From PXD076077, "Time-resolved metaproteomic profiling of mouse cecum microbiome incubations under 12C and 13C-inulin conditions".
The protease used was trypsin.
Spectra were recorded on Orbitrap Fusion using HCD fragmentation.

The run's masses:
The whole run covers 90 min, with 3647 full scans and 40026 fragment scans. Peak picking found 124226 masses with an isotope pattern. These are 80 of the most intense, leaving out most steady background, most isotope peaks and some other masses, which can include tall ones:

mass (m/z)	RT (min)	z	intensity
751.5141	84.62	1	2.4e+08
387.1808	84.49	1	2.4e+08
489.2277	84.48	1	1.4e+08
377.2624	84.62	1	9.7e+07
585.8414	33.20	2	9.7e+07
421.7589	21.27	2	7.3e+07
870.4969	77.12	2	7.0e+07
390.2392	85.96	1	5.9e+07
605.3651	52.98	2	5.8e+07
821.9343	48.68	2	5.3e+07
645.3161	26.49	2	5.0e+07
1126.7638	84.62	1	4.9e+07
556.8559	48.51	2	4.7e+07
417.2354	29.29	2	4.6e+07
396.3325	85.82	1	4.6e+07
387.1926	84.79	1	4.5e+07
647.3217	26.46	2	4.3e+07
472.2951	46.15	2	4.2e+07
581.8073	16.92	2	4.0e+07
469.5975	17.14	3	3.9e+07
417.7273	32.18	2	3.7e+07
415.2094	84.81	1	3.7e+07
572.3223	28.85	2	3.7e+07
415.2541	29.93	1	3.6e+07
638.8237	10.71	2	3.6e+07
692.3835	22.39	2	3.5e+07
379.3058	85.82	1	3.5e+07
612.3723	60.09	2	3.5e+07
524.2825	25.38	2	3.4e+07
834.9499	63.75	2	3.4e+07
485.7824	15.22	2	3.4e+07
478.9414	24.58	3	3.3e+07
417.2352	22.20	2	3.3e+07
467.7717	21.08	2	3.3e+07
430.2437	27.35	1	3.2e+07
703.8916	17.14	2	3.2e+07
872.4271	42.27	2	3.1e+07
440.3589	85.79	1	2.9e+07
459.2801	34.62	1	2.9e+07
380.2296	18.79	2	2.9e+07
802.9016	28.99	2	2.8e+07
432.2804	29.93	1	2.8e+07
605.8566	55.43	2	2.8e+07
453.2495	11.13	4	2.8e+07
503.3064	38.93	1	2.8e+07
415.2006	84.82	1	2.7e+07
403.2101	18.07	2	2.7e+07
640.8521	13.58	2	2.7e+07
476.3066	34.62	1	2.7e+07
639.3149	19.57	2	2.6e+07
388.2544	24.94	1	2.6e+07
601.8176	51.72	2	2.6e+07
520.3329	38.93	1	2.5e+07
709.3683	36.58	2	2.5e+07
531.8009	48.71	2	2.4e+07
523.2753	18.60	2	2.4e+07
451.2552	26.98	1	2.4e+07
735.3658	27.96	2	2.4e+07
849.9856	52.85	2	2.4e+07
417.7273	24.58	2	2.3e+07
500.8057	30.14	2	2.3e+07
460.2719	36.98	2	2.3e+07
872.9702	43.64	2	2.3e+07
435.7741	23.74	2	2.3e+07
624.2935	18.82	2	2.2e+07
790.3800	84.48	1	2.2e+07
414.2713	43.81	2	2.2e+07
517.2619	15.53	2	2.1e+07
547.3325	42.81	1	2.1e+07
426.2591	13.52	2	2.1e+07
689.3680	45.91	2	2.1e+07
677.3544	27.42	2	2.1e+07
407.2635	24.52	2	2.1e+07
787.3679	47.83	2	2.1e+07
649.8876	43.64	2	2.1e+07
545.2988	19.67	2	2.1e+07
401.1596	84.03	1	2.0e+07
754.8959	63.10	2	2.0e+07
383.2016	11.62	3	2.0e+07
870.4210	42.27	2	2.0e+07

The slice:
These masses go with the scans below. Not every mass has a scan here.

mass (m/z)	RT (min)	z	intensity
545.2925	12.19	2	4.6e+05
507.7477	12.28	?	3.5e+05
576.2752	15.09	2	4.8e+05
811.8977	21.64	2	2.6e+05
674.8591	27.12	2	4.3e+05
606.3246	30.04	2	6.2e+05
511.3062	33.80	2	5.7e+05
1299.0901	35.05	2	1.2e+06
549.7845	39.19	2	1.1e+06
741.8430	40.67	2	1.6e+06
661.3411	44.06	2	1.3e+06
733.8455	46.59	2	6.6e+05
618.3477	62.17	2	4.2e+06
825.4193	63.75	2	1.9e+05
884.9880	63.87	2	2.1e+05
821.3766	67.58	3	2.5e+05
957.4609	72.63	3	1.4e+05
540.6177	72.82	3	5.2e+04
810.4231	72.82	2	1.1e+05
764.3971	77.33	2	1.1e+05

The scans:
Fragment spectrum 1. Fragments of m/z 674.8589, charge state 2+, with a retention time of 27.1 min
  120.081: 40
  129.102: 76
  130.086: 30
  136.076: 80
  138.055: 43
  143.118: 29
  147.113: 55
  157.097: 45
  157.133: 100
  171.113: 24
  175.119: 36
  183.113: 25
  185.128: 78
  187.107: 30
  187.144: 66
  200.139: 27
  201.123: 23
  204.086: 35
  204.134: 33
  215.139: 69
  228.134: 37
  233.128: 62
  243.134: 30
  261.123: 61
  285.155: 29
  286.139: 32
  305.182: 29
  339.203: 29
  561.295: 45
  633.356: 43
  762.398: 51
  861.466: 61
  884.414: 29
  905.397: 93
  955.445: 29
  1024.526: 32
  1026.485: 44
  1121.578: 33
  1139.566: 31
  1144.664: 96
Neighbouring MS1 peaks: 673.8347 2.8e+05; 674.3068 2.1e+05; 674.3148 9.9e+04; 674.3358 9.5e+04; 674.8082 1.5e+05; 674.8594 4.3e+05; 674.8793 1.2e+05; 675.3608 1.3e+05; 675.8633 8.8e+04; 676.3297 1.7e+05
Interpretation: VGAPYVEGATVTGK
Confidence: 99%
Assignments:
| m/z | ion |
|---|---|
| 147.113 | y1 |
| 204.134 | y2 |
| 305.182 | y3 |
| 633.356 | y7 |
| 762.398 | y8 |
| 861.466 | y9 |
| 1024.526 | y10 |
| 1121.578 | y11 |
| 561.295 | y11++ |
| 157.097 | b2 |
| 228.134 | b3 |
| 130.086 | y1-NH3 |
| 187.107 | y2-NH3 |
| 129.102 | a2 |
| 200.139 | a3 |
| 286.139 | internal VEG |
| 136.076 | imm. Y |

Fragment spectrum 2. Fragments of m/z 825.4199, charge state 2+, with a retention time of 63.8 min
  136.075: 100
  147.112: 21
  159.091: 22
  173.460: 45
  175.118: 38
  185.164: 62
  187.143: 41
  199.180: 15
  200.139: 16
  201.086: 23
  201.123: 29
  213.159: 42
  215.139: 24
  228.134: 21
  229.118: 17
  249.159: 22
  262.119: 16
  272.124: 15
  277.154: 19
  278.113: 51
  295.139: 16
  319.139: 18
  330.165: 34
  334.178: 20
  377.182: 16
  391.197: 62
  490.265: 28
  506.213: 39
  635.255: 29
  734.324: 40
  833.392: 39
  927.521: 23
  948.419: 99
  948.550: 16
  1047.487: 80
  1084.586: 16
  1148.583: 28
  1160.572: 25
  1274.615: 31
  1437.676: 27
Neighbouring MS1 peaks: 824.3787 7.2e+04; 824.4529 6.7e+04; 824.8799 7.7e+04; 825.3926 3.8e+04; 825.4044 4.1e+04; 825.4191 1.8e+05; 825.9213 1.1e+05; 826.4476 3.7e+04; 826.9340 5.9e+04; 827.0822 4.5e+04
Interpretation: IVYNLVDVVEGNC(+57.02)R
Confidence: 99%
Assignments:
| m/z | ion |
|---|---|
| 175.118 | y1 |
| 506.213 | y4 |
| 635.255 | y5 |
| 734.324 | y6 |
| 833.392 | y7 |
| 948.419 | y8 |
| 1047.487 | y9 |
| 1160.572 | y10 |
| 1274.615 | y11 |
| 1437.676 | y12 |
| 213.159 | b2 |
| 490.265 | b4 |
| 185.164 | a2 |
| 200.139 | internal NL-CO |
| 201.123 | internal VE-CO |
| 228.134 | internal NL |
| 229.118 | internal VE |
| 278.113 | internal YN |
| 377.182 | internal VYN |
| 391.197 | internal YNL |
| 136.075 | imm. Y |

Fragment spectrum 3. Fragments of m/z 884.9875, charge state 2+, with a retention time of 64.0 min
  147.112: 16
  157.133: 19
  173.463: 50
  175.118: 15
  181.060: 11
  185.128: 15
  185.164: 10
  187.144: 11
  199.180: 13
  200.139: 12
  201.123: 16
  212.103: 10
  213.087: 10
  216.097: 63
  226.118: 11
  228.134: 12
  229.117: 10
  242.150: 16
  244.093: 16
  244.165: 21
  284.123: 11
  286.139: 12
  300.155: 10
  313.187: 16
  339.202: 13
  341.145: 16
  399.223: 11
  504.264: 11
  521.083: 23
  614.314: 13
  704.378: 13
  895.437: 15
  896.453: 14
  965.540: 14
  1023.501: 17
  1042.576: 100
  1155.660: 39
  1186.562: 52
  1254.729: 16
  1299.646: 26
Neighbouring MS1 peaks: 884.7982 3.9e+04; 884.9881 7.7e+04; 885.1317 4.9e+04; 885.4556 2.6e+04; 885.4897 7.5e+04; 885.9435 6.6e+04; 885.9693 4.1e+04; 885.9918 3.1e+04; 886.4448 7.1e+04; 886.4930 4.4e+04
Interpretation: SQIDAVLPQITVEEVK
Confidence: 90%
Assignments:
| m/z | ion |
|---|---|
| 147.112 | y1 |
| 504.264 | y4 |
| 704.378 | y6 |
| 1042.576 | y9 |
| 1155.660 | y10 |
| 1254.729 | y11 |
| 216.097 | b2 |
| 614.314 | b6 |
| 286.139 | internal DAV |
| 300.155 | internal IDA |
| 339.202 | internal LPQ |
| 399.223 | internal IDAV |

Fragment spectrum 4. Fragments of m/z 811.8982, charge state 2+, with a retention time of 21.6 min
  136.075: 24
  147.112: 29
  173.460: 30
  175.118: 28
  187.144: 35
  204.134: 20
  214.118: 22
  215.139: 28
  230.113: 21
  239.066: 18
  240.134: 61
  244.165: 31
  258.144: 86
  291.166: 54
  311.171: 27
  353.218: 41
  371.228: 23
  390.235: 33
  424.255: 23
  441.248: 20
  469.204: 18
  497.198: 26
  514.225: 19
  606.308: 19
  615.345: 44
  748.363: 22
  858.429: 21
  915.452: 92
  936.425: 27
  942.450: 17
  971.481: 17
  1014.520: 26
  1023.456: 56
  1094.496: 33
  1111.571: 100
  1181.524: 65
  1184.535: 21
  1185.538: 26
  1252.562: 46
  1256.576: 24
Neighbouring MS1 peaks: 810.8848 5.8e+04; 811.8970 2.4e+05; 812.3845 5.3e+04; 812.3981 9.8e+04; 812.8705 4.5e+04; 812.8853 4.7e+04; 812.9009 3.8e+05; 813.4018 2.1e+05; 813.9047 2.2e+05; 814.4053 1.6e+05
Interpretation: GVTLASASTNDSEVSGK
Confidence: 99%
Assignments:
| m/z | ion |
|---|---|
| 147.112 | y1 |
| 204.134 | y2 |
| 291.166 | y3 |
| 390.235 | y4 |
| 606.308 | y6 |
| 936.425 | y9 |
| 1023.456 | y10 |
| 1094.496 | y11 |
| 1181.524 | y12 |
| 1252.562 | y13 |
| 258.144 | b3 |
| 371.228 | b4 |
| 240.134 | b3-H2O |
| 353.218 | b4-H2O |
| 424.255 | b5-H2O |
| 187.144 | internal TL-CO |
| 215.139 | internal TL |
| 230.113 | internal ASA |

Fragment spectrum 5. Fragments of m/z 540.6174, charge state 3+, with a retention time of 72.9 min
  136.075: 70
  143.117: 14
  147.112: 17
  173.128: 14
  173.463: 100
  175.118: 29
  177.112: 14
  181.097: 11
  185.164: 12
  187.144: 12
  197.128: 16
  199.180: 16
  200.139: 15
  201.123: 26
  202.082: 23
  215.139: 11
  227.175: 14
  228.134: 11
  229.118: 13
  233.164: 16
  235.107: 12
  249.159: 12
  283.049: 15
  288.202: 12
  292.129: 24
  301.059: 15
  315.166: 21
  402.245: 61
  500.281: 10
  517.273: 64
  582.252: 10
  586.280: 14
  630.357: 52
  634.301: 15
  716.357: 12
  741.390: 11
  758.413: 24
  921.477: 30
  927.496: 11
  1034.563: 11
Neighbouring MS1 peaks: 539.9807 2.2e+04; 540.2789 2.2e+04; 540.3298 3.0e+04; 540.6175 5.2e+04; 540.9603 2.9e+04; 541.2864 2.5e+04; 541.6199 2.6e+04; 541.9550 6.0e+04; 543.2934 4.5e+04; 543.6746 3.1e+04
Interpretation: GDVSNIIYQIDGGLR
Confidence: 99%
Assignments:
| m/z | ion |
|---|---|
| 175.118 | y1 |
| 288.202 | y2 |
| 402.245 | y4 |
| 517.273 | y5 |
| 630.357 | y6 |
| 758.413 | y7 |
| 921.477 | y8 |
| 1034.563 | y9 |
| 586.280 | b6 |
| 741.390 | y7-NH3 |
| 199.180 | internal II-CO |
| 200.139 | internal NI-CO |
| 201.123 | internal ID-CO |
| 202.082 | internal SN |
| 227.175 | internal II |
| 228.134 | internal NI |
| 229.118 | internal ID |
| 292.129 | internal YQ |
| 315.166 | internal SNI |
| 136.075 | imm. Y |

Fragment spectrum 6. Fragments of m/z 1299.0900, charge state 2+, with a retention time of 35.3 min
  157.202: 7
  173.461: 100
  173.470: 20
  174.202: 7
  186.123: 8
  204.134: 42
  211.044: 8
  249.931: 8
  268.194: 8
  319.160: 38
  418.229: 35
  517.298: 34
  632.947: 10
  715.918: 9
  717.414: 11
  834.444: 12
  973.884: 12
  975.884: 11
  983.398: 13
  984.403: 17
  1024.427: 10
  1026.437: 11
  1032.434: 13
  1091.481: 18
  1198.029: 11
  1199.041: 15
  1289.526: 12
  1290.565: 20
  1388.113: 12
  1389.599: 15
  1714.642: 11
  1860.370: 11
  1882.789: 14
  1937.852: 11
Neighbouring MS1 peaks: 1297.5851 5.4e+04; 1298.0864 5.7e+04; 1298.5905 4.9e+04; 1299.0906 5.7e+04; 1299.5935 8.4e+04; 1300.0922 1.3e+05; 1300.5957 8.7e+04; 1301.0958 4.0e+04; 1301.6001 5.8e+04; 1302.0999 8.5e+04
Interpretation: YDSTHGTFNHEVSATDDSIVVDGK picked at isotope +3
Confidence: 90%
Assignments:
| m/z | ion |
|---|---|
| 204.134 | y2 |
| 319.160 | y3 |
| 418.229 | y4 |
| 517.298 | y5 |
| 717.414 | y7 |
| 1289.526 | b11 |
| 186.123 | y2-H2O |
| 973.884 | b18-H2O++ |

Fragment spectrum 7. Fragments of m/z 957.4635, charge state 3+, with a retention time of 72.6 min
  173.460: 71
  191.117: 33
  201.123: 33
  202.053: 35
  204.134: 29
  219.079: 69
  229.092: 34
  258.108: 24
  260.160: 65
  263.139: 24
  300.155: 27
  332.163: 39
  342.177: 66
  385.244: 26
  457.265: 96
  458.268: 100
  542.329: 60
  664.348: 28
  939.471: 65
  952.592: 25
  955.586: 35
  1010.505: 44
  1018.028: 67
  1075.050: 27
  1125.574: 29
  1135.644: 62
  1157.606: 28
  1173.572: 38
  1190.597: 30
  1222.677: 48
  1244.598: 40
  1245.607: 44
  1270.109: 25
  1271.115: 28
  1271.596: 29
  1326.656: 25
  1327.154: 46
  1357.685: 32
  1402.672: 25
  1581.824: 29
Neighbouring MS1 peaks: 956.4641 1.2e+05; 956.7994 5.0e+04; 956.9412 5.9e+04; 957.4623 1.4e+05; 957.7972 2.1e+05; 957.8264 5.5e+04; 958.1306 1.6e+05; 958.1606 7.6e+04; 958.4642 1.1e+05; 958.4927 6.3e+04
Interpretation: AM(+15.99)LC(+57.02)ETNPQEVMDLSPVAHLATIEGK
Confidence: 90%
Assignments:
| m/z | ion |
|---|---|
| 204.134 | y2 |
| 1135.644 | y11 |
| 1222.677 | y12 |
| 1581.824 | y15 |
| 1018.028 | y19++ |
| 1075.050 | y20++ |
| 1125.574 | y21++ |
| 1270.109 | y23++ |
| 1326.656 | y24++ |
| 219.079 | b2 |
| 332.163 | b3 |
| 300.155 | internal IEG |
| 1327.154 | y24++ isotope |

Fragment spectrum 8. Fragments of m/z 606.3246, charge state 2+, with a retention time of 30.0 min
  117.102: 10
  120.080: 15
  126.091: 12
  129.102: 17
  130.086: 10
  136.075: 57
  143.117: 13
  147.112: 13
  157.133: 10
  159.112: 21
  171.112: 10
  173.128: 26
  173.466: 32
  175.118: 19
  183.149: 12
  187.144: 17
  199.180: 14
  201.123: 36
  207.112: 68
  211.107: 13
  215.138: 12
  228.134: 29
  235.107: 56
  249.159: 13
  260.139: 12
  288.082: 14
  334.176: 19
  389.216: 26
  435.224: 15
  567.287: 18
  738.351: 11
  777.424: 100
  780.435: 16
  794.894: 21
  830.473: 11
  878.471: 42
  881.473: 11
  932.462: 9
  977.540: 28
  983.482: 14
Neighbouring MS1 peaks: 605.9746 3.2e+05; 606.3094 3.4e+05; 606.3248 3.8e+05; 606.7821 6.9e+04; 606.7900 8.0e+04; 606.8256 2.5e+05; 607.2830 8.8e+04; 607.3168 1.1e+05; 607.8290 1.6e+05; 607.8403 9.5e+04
Interpretation: AYVTPIYASAR
Confidence: 99%
Assignments:
| m/z | ion |
|---|---|
| 175.118 | y1 |
| 567.287 | y5 |
| 777.424 | y7 |
| 389.216 | y7++ |
| 878.471 | y8 |
| 977.540 | y9 |
| 235.107 | b2 |
| 334.176 | b3 |
| 435.224 | b4 |
| 207.112 | a2 |
| 173.128 | internal VT-CO |
| 201.123 | internal VT |
| 136.075 | imm. Y |

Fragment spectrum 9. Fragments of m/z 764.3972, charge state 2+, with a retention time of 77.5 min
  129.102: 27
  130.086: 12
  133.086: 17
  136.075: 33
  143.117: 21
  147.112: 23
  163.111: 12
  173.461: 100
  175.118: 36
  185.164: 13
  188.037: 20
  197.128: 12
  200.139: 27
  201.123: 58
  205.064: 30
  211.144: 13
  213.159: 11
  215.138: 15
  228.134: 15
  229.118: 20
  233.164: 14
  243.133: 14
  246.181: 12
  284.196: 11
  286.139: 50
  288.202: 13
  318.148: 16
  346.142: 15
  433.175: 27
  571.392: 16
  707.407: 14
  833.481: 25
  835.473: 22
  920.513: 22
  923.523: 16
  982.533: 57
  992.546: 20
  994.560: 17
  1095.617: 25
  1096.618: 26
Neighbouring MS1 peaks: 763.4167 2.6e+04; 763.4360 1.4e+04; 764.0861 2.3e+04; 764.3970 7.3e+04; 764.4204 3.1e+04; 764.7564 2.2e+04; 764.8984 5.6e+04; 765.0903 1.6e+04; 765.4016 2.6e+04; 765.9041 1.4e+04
Interpretation: DIGM(+15.99)IFQSFNLVK
Confidence: 99%
Assignments:
| m/z | ion |
|---|---|
| 147.112 | y1 |
| 246.181 | y2 |
| 707.407 | y6 |
| 835.473 | y7 |
| 982.533 | y8 |
| 1095.617 | y9 |
| 229.118 | b2 |
| 286.139 | b3 |
| 433.175 | b4 |
| 129.102 | y1-H2O |
| 130.086 | y1-NH3 |
| 201.123 | a2 |
| 318.148 | internal IGM(+15.99) |
| 1096.618 | y9 isotope |

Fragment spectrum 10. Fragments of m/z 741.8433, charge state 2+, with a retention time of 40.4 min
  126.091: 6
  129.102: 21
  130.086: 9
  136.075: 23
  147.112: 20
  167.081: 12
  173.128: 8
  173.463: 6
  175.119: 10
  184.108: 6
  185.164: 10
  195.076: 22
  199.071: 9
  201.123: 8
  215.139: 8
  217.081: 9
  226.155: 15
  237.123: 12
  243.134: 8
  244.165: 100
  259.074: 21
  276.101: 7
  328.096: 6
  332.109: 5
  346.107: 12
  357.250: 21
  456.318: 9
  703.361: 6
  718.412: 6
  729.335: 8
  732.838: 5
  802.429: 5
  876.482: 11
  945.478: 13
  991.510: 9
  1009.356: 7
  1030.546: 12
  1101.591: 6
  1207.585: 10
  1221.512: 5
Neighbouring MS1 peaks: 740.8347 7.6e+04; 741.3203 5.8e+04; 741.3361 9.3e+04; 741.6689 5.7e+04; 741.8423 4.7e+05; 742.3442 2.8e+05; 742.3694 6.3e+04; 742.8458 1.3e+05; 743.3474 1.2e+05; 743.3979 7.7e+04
Interpretation: QM(+15.99)SEDGTFDVLPK
Confidence: 99%
Assignments:
| m/z | ion |
|---|---|
| 147.112 | y1 |
| 244.165 | y2 |
| 357.250 | y3 |
| 456.318 | y4 |
| 718.412 | y6 |
| 876.482 | y8 |
| 991.510 | y9 |
| 1207.585 | y11 |
| 276.101 | b2 |
| 129.102 | y1-H2O |
| 130.086 | y1-NH3 |
| 226.155 | y2-H2O |
| 802.429 | y7-NH3 |
| 259.074 | b2-NH3 |
| 346.107 | b3-NH3 |
| 1009.356 | b9-H2O |
| 1221.512 | b11-H2O |
| 732.838 | p-H2O++ |
| 199.071 | internal SE-H2O |
| 217.081 | internal SE |
| 332.109 | internal SED |

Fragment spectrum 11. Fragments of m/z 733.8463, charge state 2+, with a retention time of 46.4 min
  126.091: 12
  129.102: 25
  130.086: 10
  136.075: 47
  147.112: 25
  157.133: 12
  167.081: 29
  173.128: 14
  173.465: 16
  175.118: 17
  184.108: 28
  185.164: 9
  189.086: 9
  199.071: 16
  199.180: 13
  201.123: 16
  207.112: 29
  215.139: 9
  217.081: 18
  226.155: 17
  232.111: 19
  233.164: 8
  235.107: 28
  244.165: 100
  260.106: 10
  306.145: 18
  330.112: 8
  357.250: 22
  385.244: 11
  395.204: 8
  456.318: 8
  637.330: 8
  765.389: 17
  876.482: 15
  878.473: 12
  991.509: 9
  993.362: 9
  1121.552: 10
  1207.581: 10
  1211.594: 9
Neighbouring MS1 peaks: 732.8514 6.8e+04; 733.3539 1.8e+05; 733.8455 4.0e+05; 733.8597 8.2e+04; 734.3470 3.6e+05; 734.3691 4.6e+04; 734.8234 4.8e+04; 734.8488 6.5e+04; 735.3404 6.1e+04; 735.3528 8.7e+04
Compared with scan 10, the neutral mass is about 15.99 Da lighter. The peaks in common include scan 10's y1, y2, y3, y4, y8, y9 and y11. Moved by the same mass: that scan's b2 to 260.106.
Interpretation: QMSEDGTFDVLPK
Confidence: 99%
Assignments:
| m/z | ion |
|---|---|
| 147.112 | y1 |
| 244.165 | y2 |
| 357.250 | y3 |
| 456.318 | y4 |
| 876.482 | y8 |
| 991.509 | y9 |
| 1207.581 | y11 |
| 260.106 | b2 |
| 129.102 | y1-H2O |
| 130.086 | y1-NH3 |
| 226.155 | y2-H2O |
| 330.112 | b3-NH3 |
| 993.362 | b9-H2O |
| 232.111 | a2 |
| 306.145 | internal GTF |

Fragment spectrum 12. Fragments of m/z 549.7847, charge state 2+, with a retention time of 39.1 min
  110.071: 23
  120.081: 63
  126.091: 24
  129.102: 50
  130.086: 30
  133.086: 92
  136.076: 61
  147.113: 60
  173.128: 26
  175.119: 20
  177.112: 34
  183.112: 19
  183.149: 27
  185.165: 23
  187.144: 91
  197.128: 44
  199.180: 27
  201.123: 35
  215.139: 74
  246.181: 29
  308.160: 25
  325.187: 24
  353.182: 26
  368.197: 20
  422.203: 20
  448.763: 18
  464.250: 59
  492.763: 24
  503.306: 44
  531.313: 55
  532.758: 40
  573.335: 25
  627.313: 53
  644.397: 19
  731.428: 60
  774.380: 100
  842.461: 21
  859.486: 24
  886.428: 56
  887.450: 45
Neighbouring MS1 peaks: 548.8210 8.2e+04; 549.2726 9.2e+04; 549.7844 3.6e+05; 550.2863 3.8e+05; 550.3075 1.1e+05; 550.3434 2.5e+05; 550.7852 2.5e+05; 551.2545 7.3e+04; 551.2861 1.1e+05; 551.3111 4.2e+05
Interpretation: NPLFYGPYK
Confidence: 99%
Assignments:
| m/z | ion |
|---|---|
| 147.113 | y1 |
| 464.250 | y4 |
| 627.313 | y5 |
| 774.380 | y6 |
| 492.763 | y8++ |
| 325.187 | b3 |
| 129.102 | y1-H2O |
| 130.086 | y1-NH3 |
| 308.160 | b3-NH3 |
| 120.081 | imm. F |
| 136.076 | imm. Y |

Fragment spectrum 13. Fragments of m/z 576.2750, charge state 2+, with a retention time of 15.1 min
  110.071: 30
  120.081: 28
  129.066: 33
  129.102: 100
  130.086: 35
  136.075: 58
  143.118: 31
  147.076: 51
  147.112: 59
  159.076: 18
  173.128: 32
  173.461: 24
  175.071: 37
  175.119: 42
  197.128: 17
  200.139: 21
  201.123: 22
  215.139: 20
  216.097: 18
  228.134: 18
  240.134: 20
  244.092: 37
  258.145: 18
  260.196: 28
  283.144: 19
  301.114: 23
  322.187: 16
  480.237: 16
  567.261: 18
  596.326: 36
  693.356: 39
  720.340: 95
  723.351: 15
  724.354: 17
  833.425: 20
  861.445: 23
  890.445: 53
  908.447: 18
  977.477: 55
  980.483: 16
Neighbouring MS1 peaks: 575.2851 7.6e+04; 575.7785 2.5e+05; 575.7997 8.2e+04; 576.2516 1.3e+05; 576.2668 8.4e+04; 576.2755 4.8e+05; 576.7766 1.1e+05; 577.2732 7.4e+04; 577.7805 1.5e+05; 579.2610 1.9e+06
Interpretation: SSSGLSDEEIK
Confidence: 99%
Assignments:
| m/z | ion |
|---|---|
| 147.112 | y1 |
| 260.196 | y2 |
| 720.340 | y6 |
| 833.425 | y7 |
| 890.445 | y8 |
| 977.477 | y9 |
| 175.071 | b2 |
| 129.102 | y1-H2O |
| 130.086 | y1-NH3 |
| 480.237 | y9-H2O++ |
| 244.092 | b3-H2O |
| 301.114 | b4-H2O |
| 147.076 | a2 |
| 173.128 | internal LS-CO |
| 201.123 | internal LS |
| 240.134 | internal SGL-H2O |
| 258.145 | internal SGL |

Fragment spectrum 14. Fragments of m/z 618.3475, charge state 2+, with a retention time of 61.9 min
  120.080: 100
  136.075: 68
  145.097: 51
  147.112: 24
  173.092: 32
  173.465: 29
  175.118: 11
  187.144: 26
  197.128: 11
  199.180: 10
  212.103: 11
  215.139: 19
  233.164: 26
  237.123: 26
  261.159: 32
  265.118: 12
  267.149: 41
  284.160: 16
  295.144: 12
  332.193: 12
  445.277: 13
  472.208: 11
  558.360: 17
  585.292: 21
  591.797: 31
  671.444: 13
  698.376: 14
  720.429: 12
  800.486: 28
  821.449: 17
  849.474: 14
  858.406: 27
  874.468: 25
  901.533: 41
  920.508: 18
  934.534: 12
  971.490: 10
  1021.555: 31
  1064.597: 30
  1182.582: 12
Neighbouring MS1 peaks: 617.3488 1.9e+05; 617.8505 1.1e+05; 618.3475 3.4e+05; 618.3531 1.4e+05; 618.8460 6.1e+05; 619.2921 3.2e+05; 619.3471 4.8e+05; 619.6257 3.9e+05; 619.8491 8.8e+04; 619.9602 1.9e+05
Interpretation: LTTAEFIEAIK
Confidence: 99%
Assignments:
| m/z | ion |
|---|---|
| 147.112 | y1 |
| 720.429 | y6 |
| 849.474 | y7 |
| 920.508 | y8 |
| 1021.555 | y9 |
| 215.139 | b2 |
| 197.128 | b2-H2O |
| 187.144 | a2 |
| 120.080 | imm. F |

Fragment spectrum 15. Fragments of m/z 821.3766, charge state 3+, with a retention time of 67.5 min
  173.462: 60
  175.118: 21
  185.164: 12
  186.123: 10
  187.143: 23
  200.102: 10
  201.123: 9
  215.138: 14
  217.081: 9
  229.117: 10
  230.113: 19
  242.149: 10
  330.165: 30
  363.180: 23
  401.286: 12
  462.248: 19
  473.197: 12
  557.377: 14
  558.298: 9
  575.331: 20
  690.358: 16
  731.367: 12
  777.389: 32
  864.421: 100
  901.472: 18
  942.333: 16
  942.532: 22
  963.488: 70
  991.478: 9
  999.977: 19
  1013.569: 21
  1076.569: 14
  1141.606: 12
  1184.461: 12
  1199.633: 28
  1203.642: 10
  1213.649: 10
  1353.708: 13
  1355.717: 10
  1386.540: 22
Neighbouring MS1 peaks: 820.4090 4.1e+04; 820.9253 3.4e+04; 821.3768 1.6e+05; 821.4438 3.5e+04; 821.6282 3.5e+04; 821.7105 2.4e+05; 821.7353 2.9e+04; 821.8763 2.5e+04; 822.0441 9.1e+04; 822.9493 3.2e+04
Interpretation: AASNESFGYNTDEIVSSDIVGMR
Confidence: 99%
Assignments:
| m/z | ion |
|---|---|
| 175.118 | y1 |
| 363.180 | y3 |
| 462.248 | y4 |
| 575.331 | y5 |
| 690.358 | y6 |
| 777.389 | y7 |
| 864.421 | y8 |
| 963.488 | y9 |
| 1076.569 | y10 |
| 230.113 | b3 |
| 473.197 | b5 |
| 1386.540 | b13 |
| 201.123 | internal DI-CO |
| 217.081 | internal ES |
| 229.117 | internal DI |

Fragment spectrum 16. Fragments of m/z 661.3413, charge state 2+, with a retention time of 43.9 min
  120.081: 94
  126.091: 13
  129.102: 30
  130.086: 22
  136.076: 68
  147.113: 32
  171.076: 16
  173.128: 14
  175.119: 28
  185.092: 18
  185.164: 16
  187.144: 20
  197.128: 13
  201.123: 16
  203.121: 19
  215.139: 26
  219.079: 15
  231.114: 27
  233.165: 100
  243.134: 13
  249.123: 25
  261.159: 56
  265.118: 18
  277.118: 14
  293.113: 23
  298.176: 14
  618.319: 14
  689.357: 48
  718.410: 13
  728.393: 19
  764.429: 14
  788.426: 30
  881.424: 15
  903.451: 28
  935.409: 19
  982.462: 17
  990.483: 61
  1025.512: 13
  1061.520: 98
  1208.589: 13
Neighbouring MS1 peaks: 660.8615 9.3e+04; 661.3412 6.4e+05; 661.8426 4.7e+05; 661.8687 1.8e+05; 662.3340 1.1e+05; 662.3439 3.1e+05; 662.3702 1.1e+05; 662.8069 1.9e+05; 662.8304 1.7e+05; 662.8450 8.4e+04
Interpretation: LFASDVANEVTR
Confidence: 99%
Assignments:
| m/z | ion |
|---|---|
| 175.119 | y1 |
| 618.319 | y5 |
| 689.357 | y6 |
| 788.426 | y7 |
| 903.451 | y8 |
| 990.483 | y9 |
| 1061.520 | y10 |
| 1208.589 | y11 |
| 261.159 | b2 |
| 233.165 | a2 |
| 173.128 | internal VT-CO |
| 201.123 | internal VT |
| 120.081 | imm. F |

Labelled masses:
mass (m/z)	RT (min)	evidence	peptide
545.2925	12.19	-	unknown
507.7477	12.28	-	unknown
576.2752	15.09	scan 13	SSSGLSDEEIK
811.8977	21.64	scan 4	GVTLASASTNDSEVSGK
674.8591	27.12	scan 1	VGAPYVEGATVTGK
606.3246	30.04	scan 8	AYVTPIYASAR
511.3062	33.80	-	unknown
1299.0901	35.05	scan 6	YDSTHGTFNHEVSATDDSIVVDGK picked at isotope +3
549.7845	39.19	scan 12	NPLFYGPYK
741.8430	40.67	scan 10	QM(+15.99)SEDGTFDVLPK
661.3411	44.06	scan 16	LFASDVANEVTR
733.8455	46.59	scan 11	QMSEDGTFDVLPK
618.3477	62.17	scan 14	LTTAEFIEAIK
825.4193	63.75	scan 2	IVYNLVDVVEGNC(+57.02)R
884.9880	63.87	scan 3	SQIDAVLPQITVEEVK
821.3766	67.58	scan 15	AASNESFGYNTDEIVSSDIVGMR
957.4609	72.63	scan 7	AM(+15.99)LC(+57.02)ETNPQEVMDLSPVAHLATIEGK
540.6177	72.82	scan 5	GDVSNIIYQIDGGLR
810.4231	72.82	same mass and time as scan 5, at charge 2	GDVSNIIYQIDGGLR
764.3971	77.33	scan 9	DIGM(+15.99)IFQSFNLVK